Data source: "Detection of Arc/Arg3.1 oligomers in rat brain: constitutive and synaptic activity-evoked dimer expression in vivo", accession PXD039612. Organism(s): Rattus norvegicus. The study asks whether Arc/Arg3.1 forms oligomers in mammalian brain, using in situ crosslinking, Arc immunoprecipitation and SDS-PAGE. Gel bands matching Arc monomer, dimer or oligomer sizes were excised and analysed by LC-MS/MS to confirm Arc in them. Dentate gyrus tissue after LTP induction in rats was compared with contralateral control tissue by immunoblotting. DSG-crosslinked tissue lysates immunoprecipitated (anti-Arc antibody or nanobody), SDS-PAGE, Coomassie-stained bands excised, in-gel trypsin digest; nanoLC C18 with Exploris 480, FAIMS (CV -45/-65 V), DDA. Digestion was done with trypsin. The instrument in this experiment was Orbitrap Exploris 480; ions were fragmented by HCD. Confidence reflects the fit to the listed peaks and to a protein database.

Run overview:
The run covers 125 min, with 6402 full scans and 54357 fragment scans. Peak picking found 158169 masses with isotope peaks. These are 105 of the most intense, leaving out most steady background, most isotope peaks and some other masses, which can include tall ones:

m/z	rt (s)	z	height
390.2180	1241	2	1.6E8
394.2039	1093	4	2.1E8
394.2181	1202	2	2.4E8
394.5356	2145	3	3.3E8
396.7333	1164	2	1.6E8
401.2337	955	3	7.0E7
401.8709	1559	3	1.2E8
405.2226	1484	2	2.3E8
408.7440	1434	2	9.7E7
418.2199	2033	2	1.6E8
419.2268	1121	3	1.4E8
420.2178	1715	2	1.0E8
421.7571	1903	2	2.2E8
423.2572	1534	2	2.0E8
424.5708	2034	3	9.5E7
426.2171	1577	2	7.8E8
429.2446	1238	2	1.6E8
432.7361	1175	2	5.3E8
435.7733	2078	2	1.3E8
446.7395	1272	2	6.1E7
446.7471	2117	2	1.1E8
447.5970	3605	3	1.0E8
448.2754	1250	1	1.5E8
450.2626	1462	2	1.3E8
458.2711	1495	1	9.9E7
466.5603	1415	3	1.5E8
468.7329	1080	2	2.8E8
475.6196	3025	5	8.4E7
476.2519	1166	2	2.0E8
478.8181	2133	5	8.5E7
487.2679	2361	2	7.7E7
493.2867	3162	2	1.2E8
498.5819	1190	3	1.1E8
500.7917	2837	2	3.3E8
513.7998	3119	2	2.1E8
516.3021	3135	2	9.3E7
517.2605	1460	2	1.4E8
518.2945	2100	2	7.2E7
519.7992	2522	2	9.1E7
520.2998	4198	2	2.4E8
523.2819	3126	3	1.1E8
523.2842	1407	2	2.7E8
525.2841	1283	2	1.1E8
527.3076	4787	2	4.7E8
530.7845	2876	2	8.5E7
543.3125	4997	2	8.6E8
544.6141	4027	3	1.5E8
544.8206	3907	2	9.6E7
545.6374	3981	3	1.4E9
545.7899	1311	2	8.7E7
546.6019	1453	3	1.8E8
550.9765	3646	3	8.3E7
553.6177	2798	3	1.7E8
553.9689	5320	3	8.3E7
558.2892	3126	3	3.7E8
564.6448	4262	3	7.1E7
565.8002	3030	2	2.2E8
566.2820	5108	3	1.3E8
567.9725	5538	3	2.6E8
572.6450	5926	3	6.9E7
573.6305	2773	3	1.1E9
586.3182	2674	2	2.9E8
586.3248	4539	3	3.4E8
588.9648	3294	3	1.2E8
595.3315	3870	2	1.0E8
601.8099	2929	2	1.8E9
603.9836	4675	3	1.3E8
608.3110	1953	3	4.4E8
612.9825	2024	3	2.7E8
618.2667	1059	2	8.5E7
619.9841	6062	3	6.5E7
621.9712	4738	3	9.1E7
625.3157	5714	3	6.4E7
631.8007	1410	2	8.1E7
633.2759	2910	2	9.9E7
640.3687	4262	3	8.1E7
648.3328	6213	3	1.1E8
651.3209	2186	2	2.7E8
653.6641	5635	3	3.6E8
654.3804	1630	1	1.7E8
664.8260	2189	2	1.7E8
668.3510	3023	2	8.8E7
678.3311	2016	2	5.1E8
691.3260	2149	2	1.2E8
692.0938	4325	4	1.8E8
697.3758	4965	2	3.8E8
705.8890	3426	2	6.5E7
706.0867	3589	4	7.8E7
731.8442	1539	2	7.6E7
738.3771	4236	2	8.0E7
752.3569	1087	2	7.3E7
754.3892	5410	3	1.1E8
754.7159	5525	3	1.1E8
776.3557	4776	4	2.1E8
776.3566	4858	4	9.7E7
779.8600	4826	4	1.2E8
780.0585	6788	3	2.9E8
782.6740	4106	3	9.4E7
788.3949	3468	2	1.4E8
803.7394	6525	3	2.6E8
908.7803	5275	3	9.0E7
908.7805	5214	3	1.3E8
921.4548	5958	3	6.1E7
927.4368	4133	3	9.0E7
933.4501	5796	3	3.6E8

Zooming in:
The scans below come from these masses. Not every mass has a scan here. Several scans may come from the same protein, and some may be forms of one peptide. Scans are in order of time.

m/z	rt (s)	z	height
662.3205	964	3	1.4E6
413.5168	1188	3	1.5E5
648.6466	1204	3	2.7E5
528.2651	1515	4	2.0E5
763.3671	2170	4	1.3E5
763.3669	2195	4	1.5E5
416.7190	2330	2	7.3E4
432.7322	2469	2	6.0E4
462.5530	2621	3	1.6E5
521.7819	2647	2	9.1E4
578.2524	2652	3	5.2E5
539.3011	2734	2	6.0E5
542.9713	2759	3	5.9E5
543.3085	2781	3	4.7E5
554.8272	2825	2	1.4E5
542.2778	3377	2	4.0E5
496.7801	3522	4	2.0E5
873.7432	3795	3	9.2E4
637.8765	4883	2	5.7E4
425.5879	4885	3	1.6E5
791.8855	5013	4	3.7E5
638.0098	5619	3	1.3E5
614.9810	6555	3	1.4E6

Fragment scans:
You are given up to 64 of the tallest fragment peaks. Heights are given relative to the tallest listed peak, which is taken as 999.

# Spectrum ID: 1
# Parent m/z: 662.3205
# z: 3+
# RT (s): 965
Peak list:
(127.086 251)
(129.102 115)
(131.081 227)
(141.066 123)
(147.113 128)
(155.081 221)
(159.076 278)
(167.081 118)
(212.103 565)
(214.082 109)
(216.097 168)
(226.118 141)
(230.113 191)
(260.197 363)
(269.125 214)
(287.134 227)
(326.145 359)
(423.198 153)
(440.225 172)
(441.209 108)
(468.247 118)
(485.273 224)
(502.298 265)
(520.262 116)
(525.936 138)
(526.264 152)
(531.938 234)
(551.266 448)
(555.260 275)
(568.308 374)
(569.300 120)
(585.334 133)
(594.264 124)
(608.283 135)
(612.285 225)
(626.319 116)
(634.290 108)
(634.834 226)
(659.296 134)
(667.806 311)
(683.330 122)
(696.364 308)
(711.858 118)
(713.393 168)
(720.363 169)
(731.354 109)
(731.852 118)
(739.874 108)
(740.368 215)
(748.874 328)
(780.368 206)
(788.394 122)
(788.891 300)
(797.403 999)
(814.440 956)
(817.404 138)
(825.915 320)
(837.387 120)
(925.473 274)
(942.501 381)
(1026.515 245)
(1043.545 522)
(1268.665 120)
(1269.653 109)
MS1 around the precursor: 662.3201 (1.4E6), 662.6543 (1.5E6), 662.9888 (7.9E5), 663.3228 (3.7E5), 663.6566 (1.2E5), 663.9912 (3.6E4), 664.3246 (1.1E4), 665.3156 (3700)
Peptide call: unassigned

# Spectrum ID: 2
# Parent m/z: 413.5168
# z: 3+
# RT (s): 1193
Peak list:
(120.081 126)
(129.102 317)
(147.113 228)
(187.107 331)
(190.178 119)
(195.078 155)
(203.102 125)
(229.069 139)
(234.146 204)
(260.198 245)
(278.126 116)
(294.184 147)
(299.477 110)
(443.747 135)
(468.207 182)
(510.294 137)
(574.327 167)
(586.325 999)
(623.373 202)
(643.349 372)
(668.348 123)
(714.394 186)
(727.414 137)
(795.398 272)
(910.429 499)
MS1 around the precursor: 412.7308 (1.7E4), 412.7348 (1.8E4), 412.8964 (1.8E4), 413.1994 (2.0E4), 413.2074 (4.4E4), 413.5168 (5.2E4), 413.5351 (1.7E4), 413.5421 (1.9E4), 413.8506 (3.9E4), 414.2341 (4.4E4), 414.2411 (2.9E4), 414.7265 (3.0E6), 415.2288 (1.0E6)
Peptide call: no peptide assigned

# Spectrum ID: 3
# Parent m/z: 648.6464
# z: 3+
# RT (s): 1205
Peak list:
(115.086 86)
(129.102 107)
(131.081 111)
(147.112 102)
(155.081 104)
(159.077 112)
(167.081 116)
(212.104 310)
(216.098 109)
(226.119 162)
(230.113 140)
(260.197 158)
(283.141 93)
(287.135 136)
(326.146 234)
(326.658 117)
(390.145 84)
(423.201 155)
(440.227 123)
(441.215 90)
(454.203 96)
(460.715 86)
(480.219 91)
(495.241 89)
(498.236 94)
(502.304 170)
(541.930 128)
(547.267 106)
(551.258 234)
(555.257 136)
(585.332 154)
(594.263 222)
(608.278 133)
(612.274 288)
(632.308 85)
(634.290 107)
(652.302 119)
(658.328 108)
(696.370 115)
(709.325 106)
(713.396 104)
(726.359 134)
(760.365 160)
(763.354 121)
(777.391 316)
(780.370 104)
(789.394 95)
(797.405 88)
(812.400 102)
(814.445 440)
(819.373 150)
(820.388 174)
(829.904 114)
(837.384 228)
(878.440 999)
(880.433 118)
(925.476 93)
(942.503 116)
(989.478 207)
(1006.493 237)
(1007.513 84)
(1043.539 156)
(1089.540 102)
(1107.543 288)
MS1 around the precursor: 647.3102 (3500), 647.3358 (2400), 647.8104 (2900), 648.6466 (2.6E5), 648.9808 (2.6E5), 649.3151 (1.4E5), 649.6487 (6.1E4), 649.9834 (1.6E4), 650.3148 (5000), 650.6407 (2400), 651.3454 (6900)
Peptide call: ASAGPGGGGPQTQTQM(ox)NQLK [confident, 99%]
Marked peaks: 129.10 y1-H2O | 131.08 a2 | 147.11 y1 | 155.08 GP internal | 159.08 b2 | 212.10 b3-H2O | 216.10 SAG internal | 226.12 PQ internal | 230.11 b3 | 260.20 y2 | 283.14 GPQ internal | 287.14 b4 | 326.15 PGGGG internal | 390.15 QM(ox)N internal | 423.20 b6-H2O | 441.22 b6 | 480.22 b7-H2O | 495.24 y8-NH3 2+ | 498.24 b7 | 502.30 y4 | 555.26 b8 | 585.33 y5-CH4SO | 594.26 b9-H2O | 612.27 b9 | 632.31 y5-NH3 | 658.33 y11-NH3 2+ | 709.33 b10 | 713.40 y6-CH4SO | 760.37 y6-NH3 | 777.39 y6 | 814.45 y7-CH4SO | 819.37 b11-H2O | 820.39 y16-H2O 2+ | 837.38 b11 | 878.44 y7 | 942.50 y8-CH4SO | 989.48 y8-NH3 | 1006.49 y8 | 1089.54 y9-H2O | 1107.54 y9

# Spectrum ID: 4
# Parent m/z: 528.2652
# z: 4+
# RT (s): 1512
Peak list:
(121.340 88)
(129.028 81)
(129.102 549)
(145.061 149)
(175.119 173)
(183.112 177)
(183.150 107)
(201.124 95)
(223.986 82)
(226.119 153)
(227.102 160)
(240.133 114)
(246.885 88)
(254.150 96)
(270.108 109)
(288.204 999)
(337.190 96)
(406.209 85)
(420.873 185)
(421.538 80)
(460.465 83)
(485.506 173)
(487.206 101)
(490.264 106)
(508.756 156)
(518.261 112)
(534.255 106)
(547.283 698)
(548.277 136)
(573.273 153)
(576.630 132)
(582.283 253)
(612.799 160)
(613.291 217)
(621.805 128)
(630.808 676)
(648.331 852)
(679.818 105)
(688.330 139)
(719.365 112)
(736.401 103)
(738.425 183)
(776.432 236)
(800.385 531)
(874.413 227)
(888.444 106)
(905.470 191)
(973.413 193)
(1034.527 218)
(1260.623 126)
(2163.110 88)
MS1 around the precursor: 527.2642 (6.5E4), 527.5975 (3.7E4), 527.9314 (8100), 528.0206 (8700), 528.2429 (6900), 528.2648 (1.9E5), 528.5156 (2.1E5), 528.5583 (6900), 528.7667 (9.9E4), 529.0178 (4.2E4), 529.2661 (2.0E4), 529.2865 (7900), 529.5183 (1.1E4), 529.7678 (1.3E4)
Peptide call: DGPLKPQNPEEEKTGSDLR [confident, 99%]
Marked peaks: 145.06 a2 | 175.12 y1 | 226.12 PQ internal | 227.10 PE internal | 270.11 b3 | 288.20 y2 | 420.87 y11 3+ | 490.26 y4 | 508.76 y9-H2O 2+ | 547.28 y5 | 573.27 y10-H2O 2+ | 576.63 y15 3+ | 582.28 y10 2+ | 621.81 y11-H2O 2+ | 630.81 y11 2+ | 648.33 y6 | 719.37 b7-NH3 | 736.40 b7 | 776.43 y7 | 800.39 y14 2+ | 888.44 y8-NH3 | 905.47 y8 | 1034.53 y9 | 1260.62 y11

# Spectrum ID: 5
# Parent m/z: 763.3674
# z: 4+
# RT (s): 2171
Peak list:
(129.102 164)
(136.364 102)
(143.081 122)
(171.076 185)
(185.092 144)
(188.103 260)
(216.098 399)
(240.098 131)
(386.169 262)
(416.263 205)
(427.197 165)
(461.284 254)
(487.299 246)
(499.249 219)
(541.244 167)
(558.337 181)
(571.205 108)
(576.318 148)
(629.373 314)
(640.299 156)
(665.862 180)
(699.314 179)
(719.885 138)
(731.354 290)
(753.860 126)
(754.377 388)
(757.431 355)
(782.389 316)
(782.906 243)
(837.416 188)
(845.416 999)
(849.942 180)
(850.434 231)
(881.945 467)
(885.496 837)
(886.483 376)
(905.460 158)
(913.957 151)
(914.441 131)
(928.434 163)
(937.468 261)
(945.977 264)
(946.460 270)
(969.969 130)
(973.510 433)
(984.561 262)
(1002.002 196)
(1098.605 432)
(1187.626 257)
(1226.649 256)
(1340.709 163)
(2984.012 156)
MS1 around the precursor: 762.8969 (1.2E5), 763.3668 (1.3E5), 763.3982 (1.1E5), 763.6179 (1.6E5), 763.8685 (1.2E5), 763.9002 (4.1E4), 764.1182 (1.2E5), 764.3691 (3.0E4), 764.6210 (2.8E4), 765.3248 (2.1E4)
Peptide call: NTSTINN(deam)GTQQQAQSM(ox)AATIKPGDDWKK [likely, 70%]; or NTSTIN(deam)NGTQQQAQSM(ox)AATIKPGDDWKK [unlikely, 10%]
Marked peaks for the first candidate: 129.10 y1-H2O | 188.10 a2 | 216.10 b2 | 386.17 b4-H2O | 461.28 y3 | 499.25 b5-H2O | 576.32 y4 | 699.31 PGDDWK internal | 782.39 y14 2+ | 837.42 y15-H2O 2+ | 845.42 y7 | 849.94 y16-CH4SO 2+ | 881.95 y16 2+ | 937.47 y17-NH3 2+ | 945.98 y17 2+ | 973.51 y8 | 1187.63 y10

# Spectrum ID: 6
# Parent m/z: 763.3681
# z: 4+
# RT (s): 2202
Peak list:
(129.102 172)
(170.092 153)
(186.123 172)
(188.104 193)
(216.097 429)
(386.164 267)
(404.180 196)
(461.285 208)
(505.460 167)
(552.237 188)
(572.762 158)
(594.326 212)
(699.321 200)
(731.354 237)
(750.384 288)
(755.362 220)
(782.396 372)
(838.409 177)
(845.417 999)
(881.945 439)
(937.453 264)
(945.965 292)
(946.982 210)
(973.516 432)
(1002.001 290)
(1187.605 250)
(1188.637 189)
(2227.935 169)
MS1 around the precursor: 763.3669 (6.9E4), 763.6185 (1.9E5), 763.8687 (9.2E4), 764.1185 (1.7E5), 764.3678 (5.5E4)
Peptide call: NTSTINN(deam)GTQQQAQSM(ox)AATIKPGDDWKK [likely, 70%]; or NTSTIN(deam)NGTQQQAQSM(ox)AATIKPGDDWKK [unlikely, 15%]
Marked peaks for the first candidate: 129.10 y1-H2O | 188.10 a2 | 216.10 b2 | 386.16 b4-H2O | 404.18 b4 | 461.29 y3 | 594.33 y10 2+ | 782.40 y14 2+ | 845.42 y7 | 881.95 y16 2+ | 937.45 y17-NH3 2+ | 945.97 y17 2+ | 973.52 y8

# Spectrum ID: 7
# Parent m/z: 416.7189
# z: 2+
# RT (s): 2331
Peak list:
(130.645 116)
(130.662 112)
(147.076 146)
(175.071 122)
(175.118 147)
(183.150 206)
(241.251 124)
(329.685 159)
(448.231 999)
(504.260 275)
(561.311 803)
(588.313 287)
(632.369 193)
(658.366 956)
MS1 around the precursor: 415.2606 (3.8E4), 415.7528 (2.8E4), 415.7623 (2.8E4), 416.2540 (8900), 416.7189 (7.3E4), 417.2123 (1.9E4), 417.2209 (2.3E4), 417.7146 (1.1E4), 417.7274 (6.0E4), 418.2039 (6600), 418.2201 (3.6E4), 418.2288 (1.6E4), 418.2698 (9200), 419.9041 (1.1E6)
Peptide call: SSPLSWR [probable, 95%]
Marked peaks: 147.08 a2 | 175.07 b2 | 175.12 y1 | 329.69 y5 2+ | 448.23 y3 | 561.31 y4 | 658.37 y5

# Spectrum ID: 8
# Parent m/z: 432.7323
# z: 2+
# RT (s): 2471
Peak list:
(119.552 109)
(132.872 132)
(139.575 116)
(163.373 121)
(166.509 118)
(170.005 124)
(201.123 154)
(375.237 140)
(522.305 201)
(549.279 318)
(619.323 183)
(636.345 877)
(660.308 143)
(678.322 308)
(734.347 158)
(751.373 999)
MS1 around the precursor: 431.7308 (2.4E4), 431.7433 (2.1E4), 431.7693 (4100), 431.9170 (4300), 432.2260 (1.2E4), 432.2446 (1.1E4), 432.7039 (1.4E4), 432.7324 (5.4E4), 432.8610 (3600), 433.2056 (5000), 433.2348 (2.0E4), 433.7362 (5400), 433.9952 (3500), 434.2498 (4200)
Peptide call: LDNFSLR [confident, 99%]
Marked peaks: 201.12 a2 | 375.24 y3 | 522.31 y4 | 619.32 y5-NH3 | 636.35 y5 | 734.35 y6-NH3 | 751.37 y6

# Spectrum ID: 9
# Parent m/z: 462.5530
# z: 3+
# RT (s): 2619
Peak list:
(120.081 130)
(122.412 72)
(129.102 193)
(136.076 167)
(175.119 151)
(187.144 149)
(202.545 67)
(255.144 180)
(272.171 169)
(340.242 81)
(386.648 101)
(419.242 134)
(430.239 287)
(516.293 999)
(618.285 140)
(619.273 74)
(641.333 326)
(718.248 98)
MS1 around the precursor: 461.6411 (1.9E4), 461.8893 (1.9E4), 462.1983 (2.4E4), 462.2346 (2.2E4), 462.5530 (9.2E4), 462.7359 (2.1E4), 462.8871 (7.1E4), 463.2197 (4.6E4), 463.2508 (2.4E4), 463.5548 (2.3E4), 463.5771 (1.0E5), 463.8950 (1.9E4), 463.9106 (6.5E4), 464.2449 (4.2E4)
Peptide call: not identified

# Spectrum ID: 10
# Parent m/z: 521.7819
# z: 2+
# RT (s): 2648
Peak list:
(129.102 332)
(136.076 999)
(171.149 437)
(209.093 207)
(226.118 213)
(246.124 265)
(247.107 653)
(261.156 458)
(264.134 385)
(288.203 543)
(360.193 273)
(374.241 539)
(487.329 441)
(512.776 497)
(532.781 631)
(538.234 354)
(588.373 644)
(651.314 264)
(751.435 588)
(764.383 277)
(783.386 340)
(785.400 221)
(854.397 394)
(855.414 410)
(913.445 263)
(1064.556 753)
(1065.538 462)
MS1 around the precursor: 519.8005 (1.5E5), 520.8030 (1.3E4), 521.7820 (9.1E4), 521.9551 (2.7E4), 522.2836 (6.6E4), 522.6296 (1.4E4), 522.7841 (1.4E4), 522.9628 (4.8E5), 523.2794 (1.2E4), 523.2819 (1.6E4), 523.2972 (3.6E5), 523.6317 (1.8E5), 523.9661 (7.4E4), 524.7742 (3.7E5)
Peptide call: QYYTLLNK [probable, 95%]
Marked peaks: 129.10 y1-H2O | 136.08 imm. Y | 261.16 y2 | 264.13 a2 | 374.24 y3 | 487.33 y4 | 512.78 prec-H2O 2+ | 538.23 b4-H2O | 588.37 y5 | 651.31 b5-H2O | 751.44 y6

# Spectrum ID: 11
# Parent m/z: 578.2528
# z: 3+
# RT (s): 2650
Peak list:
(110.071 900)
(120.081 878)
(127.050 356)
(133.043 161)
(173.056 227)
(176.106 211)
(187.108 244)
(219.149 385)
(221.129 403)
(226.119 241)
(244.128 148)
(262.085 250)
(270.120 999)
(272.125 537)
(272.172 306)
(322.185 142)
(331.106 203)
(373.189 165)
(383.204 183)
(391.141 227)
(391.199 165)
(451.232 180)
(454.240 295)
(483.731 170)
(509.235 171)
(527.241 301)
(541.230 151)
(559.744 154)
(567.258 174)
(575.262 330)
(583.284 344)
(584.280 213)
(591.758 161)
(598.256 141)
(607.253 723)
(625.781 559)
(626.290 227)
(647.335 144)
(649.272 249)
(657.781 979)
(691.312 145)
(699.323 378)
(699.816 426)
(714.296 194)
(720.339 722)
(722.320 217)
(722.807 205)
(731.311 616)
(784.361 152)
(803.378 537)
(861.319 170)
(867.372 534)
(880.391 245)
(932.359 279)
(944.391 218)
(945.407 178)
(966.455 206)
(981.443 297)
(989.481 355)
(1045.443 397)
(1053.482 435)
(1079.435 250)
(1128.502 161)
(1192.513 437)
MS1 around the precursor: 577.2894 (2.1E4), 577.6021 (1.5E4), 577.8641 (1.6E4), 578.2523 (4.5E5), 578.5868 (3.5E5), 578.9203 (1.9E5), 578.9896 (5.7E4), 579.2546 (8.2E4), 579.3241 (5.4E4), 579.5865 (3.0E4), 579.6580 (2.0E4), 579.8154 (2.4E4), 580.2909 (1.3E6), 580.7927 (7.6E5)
Peptide call: GDVFTC(cam)SVM(ox)HEALHN [confident, 99%]
Marked peaks: 110.07 imm. H | 120.08 imm. F | 127.05 y2-NH3 2+ | 133.04 imm. C(cam) | 173.06 b2 | 187.11 SV internal | 244.13 a3 | 262.09 TC(cam) internal | 270.12 y2 | 272.13 b3 | 322.19 ALH internal | 383.20 y3 | 451.23 HEAL internal | 454.24 y4 | 483.73 y8 2+ | 527.24 y9 2+ | 575.26 y10-CH4SO 2+ | 583.28 y5 | 598.26 y10-H2O 2+ | 607.25 y10 2+ | 625.78 y11-CH4SO 2+ | 649.27 y11-NH3 2+ | 657.78 y11 2+ | 720.34 y6 | 722.32 y12-H2O 2+ | 722.81 y12-NH3 2+ | 731.31 y12 2+ | 803.38 y7-CH4SO | 867.37 y7 | 966.46 y8 | 989.48 y9-CH4SO | 1053.48 y9

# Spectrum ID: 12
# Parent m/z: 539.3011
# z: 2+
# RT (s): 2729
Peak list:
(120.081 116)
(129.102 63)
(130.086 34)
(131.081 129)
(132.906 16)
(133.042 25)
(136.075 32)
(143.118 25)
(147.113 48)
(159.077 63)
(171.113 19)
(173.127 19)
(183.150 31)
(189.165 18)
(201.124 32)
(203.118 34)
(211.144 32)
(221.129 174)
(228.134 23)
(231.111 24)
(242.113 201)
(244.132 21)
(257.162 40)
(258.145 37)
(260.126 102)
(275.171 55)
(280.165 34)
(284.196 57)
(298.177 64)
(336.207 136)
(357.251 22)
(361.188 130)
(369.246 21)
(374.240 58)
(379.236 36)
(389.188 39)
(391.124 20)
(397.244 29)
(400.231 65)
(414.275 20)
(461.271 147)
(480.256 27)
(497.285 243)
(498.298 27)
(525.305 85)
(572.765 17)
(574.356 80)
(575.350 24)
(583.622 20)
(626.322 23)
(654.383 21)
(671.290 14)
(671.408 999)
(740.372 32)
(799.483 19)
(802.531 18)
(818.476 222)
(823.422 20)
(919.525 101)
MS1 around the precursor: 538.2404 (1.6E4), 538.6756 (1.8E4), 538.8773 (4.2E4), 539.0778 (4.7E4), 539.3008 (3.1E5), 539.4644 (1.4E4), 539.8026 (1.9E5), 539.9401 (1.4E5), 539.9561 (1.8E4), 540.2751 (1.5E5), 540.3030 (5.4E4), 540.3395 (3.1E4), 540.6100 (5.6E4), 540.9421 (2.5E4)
Peptide call: SATFPLSVQK [confident, 99%]
Marked peaks: 120.08 imm. F | 129.10 y1-H2O | 130.09 y1-NH3 | 131.08 a2 | 147.11 y1 | 159.08 b2 | 173.13 LS-CO internal | 183.15 PL-CO internal | 201.12 LS internal | 211.14 PL internal | 228.13 VQ internal | 242.11 b3-H2O | 257.16 y2-H2O | 258.15 y2-NH3 | 260.13 b3 | 275.17 y2 | 280.17 PLS-H2O internal | 298.18 PLS internal | 336.21 y6 2+ | 374.24 y3 | 397.24 PLSV internal | 461.27 y4 | 525.31 PLSVQ internal | 574.36 y5 | 654.38 y6-NH3 | 671.41 y6 | 818.48 y7 | 919.53 y8

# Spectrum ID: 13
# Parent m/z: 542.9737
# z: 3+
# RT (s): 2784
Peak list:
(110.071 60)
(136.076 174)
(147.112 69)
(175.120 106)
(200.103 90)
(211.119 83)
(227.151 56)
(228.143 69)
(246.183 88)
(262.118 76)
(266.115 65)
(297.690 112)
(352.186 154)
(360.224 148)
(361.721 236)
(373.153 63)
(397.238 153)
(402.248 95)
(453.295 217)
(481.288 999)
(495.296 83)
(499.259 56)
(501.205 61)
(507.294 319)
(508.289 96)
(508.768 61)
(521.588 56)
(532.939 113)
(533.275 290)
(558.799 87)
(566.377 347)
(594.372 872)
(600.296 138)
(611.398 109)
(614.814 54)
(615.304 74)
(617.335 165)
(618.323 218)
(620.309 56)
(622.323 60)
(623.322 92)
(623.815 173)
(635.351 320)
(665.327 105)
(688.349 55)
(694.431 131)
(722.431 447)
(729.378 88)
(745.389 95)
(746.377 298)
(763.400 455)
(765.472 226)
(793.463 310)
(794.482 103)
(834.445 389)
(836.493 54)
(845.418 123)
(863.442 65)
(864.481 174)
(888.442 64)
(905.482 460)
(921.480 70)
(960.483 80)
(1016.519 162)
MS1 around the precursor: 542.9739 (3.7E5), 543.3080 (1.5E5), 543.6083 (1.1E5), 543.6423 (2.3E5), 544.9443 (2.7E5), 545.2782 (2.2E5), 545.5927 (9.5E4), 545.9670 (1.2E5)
Peptide call: ARPGVLQAAQQFNVK [confident, 99%]
Marked peaks: 147.11 y1 | 200.10 QA internal | 211.12 b2-NH3 | 228.14 b2 | 246.18 y2 | 262.12 FN internal | 297.69 b6 2+ | 360.22 y3 | 361.72 b7 2+ | 397.24 b8 2+ | 453.30 a5 | 481.29 b5 | 507.29 y4 | 508.77 y9-NH3 2+ | 566.38 a6 | 594.37 b6 | 618.32 y5-NH3 | 635.35 y5 | 694.43 a7 | 722.43 b7 | 746.38 y6-NH3 | 763.40 y6 | 765.47 a8 | 793.46 b8 | 834.45 y7 | 905.48 y8 | 1016.52 y9-NH3

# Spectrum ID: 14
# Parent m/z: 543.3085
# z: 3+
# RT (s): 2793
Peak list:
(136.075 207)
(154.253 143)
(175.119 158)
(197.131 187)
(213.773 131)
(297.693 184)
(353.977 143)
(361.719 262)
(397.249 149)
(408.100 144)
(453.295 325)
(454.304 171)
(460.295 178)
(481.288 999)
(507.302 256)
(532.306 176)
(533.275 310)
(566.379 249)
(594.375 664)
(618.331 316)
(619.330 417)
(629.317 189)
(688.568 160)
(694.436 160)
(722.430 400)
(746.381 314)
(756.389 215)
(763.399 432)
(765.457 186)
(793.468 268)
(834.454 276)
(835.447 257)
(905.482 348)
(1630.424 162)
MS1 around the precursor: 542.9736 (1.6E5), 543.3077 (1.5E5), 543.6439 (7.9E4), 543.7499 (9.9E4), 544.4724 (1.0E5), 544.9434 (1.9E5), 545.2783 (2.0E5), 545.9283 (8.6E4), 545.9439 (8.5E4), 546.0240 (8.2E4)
Peptide call: ARPGVLQAAQQFNVK at M+1 [probable, 90%]
Marked peaks: 297.69 b6 2+ | 361.72 b7 2+ | 453.30 a5 | 481.29 b5 | 507.30 y4 | 566.38 a6 | 594.38 b6 | 618.33 y5-NH3 | 619.33 y5-NH3 iso1 | 694.44 a7 | 722.43 b7 | 746.38 y6-NH3 | 763.40 y6 | 793.47 b8 | 834.45 y7 | 905.48 y8

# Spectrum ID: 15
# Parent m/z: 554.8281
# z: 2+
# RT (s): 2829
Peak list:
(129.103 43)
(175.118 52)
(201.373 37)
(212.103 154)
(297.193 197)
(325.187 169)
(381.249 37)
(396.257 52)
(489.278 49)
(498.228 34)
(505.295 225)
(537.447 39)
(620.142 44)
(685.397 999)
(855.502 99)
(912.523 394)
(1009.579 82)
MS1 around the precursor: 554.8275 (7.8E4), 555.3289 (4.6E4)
Peptide call: VPGGLPVSNLR [confident, 99%]
Marked peaks: 175.12 y1 | 212.10 PGG internal | 325.19 PGGL internal | 489.28 y4 | 505.30 y10 2+ | 685.40 y6 | 855.50 y8 | 912.52 y9 | 1009.58 y10

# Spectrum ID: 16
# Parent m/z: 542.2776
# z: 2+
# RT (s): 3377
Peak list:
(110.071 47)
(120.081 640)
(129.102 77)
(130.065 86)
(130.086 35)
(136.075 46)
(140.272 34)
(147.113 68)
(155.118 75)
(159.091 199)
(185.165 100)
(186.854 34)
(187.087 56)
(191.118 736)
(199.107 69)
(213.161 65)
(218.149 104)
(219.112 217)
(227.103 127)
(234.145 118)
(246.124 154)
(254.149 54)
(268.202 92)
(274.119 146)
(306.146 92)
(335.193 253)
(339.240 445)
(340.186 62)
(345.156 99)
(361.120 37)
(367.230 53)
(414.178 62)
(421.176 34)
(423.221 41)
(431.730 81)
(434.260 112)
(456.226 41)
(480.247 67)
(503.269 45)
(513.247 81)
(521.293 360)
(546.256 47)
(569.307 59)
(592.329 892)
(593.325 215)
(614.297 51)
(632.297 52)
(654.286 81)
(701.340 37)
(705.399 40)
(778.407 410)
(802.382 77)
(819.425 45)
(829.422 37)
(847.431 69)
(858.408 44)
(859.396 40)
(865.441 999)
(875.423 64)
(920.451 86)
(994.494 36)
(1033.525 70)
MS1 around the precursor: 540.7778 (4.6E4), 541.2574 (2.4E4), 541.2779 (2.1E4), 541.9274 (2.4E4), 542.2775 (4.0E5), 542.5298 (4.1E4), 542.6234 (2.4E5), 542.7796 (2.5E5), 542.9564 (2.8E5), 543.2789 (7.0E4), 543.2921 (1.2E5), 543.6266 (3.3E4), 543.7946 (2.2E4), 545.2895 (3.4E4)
Peptide call: AFSWASVTSK [confident, 99%]
Marked peaks: 120.08 imm. F | 129.10 y1-H2O | 130.09 y1-NH3 | 147.11 y1 | 159.09 imm. W | 191.12 a2 | 219.11 b2 | 234.15 y2 | 246.12 SW-CO internal | 274.12 SW internal | 306.15 b3 | 335.19 y3 | 345.16 SWA internal | 434.26 y4 | 521.29 y5 | 592.33 y6 | 778.41 y7 | 847.43 y8-H2O | 865.44 y8 | 994.49 y9-H2O

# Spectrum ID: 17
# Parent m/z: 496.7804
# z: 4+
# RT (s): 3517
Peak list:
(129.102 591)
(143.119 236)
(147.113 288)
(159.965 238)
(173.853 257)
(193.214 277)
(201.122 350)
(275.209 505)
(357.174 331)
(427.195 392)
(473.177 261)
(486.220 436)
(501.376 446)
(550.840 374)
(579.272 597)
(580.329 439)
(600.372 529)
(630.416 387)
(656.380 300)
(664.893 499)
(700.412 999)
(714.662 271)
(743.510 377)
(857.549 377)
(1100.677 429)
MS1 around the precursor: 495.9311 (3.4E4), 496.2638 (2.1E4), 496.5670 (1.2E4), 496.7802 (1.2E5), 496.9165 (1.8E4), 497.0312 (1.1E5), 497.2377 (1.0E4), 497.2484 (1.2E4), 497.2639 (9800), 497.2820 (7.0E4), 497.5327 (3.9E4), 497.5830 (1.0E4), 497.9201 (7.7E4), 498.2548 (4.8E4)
Peptide call: LDQEVAEVDKNIELLKK [confident, 99%]
Marked peaks: 129.10 y1-H2O | 147.11 y1 | 201.12 a2 | 275.21 y2 | 357.17 b3 | 486.22 b4 | 501.38 y4 | 550.84 y9 2+ | 600.37 y10 2+ | 630.42 y5 | 656.38 y11-NH3 2+ | 664.89 y11 2+ | 700.41 y12 2+ | 743.51 y6 | 857.55 y7 | 1100.68 y9

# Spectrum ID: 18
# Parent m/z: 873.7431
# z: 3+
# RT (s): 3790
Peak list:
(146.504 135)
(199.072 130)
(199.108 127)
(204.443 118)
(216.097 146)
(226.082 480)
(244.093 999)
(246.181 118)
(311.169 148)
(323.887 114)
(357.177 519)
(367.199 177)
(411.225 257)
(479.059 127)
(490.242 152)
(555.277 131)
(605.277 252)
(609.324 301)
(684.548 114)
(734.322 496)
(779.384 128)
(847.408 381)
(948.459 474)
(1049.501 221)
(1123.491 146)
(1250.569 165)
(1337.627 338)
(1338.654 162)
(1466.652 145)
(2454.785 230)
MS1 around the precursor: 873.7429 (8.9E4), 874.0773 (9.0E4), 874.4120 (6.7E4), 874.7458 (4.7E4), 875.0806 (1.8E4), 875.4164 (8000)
Peptide call: ENIPTPALESTESSNTTIEDEDVK [confident, 99%]
Marked peaks: 199.11 PT internal | 216.10 a2 | 226.08 b2-H2O | 244.09 b2 | 246.18 y2 | 357.18 b3 | 367.20 PTPA internal | 411.23 PALE internal | 490.24 y4 | 555.28 b5 | 605.28 y5 | 609.32 PTPALE internal | 734.32 y6 | 847.41 y7 | 948.46 y8 | 1049.50 y9 | 1250.57 y11 | 1337.63 y12 | 1466.65 y13

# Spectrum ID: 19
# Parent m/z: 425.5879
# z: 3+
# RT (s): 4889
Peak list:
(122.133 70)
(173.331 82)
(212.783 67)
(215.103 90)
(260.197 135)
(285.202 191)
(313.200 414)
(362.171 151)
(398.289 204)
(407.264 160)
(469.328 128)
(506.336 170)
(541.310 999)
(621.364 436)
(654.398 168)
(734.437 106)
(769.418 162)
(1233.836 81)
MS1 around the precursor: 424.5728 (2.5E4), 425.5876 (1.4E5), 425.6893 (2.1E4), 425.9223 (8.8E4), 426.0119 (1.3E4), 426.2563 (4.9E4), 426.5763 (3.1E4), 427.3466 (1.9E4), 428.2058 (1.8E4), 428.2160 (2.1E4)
Peptide call: RGVIDLDVFLK [confident, 99%]
Marked peaks: 215.10 DV internal | 260.20 y2 | 285.20 a3 | 313.20 b3 | 362.17 DVF internal | 407.26 y3 | 506.34 y4 | 541.31 b5 | 621.36 y5 | 654.40 b6 | 734.44 y6 | 769.42 b7

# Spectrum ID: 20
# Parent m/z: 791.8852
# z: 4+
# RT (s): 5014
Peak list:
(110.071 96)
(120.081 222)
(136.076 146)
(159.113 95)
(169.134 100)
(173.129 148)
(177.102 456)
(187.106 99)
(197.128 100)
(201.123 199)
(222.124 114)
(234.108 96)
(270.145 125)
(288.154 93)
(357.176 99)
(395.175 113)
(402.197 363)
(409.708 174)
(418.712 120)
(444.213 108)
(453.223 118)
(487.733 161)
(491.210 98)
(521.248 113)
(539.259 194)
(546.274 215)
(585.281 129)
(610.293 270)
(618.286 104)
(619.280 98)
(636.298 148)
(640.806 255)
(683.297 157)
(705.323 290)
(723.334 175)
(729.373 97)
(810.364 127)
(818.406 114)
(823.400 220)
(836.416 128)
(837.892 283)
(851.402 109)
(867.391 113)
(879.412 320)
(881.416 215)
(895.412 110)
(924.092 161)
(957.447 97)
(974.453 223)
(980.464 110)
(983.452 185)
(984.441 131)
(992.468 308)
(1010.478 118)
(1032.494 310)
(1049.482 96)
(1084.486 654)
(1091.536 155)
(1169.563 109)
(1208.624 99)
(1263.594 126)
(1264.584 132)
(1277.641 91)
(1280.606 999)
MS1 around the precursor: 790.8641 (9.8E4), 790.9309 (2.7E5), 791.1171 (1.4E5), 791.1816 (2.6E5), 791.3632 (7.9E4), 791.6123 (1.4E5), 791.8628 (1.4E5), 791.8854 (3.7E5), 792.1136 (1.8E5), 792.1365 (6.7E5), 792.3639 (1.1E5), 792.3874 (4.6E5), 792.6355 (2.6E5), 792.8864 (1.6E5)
Peptide call: QSSGLYSLSSVVSVTSSSQPVTC(cam)NVAHPATN [probable, 90%]
Marked peaks: 110.07 imm. H | 136.08 imm. Y | 159.11 SV-CO internal | 169.13 PV-CO internal | 173.13 SL-CO internal | 187.11 SV internal | 197.13 PV internal | 201.12 SL internal | 234.11 y2 | 270.15 PAT internal | 288.15 SLS internal | 402.20 y4 | 521.25 y5-H2O | 539.26 y5 | 610.29 y6 | 618.29 b6-H2O | 619.28 b6-NH3 | 636.30 b6 | 640.81 y12 2+ | 705.32 b7-H2O | 723.33 b7 | 818.41 b8-H2O | 823.40 y8 | 836.42 b8 | 983.45 y9 | 992.47 b10-H2O | 1010.48 b10 | 1084.49 y10 | 1091.54 b11-H2O | 1208.62 b12 | 1263.59 y12-NH3 | 1277.64 b13-H2O | 1280.61 y12

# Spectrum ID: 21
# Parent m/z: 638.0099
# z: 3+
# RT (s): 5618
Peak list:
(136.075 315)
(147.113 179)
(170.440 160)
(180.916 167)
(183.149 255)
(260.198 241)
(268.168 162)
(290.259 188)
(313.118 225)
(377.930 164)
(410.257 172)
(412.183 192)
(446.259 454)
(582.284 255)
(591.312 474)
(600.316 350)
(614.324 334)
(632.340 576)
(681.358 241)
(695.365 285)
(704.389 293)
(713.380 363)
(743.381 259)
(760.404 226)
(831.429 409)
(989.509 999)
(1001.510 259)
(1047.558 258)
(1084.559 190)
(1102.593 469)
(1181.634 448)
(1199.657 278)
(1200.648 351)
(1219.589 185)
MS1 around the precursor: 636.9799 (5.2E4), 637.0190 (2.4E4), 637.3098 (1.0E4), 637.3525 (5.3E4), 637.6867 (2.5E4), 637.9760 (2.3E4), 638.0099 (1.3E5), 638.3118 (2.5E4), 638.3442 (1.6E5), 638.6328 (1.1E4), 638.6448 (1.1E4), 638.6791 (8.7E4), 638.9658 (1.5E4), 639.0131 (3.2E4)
Peptide call: LGLN(deam)GASVPLGTAQWGELK [probable, 90%]
Marked peaks: 147.11 y1 | 260.20 y2 | 268.17 PLG internal | 446.26 y4 | 591.31 y11-H2O 2+ | 600.32 y11 2+ | 614.32 b7 | 632.34 y5 | 695.37 b8-H2O | 713.38 b8 | 743.38 y6-NH3 | 760.40 y6 | 831.43 y7 | 989.51 y9 | 1084.56 y10-H2O | 1102.59 y10 | 1181.63 y11-H2O | 1199.66 y11

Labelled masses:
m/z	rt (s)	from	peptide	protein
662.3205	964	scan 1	no label	-
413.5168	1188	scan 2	no label	-
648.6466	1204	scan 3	ASAGPGGGGPQTQTQM(ox)NQLK	Ddx6
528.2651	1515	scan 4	DGPLKPQNPEEEKTGSDLR	Slc39a7
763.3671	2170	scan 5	NTSTINN(deam)GTQQQAQSM(ox)AATIKPGDDWKK (uncertain)	Ddx6, if the peptide is right
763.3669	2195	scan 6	NTSTINN(deam)GTQQQAQSM(ox)AATIKPGDDWKK (uncertain)	Ddx6, if the peptide is right
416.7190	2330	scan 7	SSPLSWR	Nav1
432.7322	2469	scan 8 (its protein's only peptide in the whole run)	LDNFSLR	Mertk (rests on one peptide)
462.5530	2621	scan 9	no label	-
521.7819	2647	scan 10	QYYTLLNK	G3bp2
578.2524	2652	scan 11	GDVFTC(cam)SVM(ox)HEALHN	-
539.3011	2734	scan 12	SATFPLSVQK	Ddx6
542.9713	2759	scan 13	ARPGVLQAAQQFNVK	Syt13
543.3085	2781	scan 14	ARPGVLQAAQQFNVK at M+1	Syt13
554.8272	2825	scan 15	VPGGLPVSNLR	Nav1
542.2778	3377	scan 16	AFSWASVTSK	G3bp2
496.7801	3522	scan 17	LDQEVAEVDKNIELLKK	Tsg101
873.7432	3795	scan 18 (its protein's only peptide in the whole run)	ENIPTPALESTESSNTTIEDEDVK	Camk2d (rests on one peptide)
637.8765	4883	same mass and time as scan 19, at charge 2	RGVIDLDVFLK	Tsg101
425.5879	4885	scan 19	RGVIDLDVFLK	Tsg101
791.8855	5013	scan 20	QSSGLYSLSSVVSVTSSSQPVTC(cam)NVAHPATN	-
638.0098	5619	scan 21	LGLN(deam)GASVPLGTAQWGELK	Syt13
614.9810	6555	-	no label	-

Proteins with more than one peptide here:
- Scans 3 and 12: 2 peptides of Probable ATP-dependent RNA helicase DDX6 (Ddx6, D3ZD73). These scans cover residues 27-46 and 277-286 of its 483 residues. Scans 5 and 6 may belong here too.
- Scans 7 and 15: 2 peptides of Neuron navigator 1 (Nav1, D4A5I4). These scans cover residues 356-366 and 591-597 of its 2152 residues.
- Scans 10 and 16: 2 peptides of G3BP stress granule assembly factor 2 (G3bp2, A0ABK0L449). These scans cover residues 35-42 and 260-269 of its 499 residues.
- Scans 13, 14 and 21: 2 peptides of Synaptotagmin-13 (Syt13, Q925B5). These scans cover residues 51-65 and 260-278 of its 426 residues.
- Scans 17 and 19: 2 peptides of Tumor susceptibility gene 101 protein (Tsg101, Q6IRE4). These scans cover residues 278-294 and 352-362 of its 391 residues.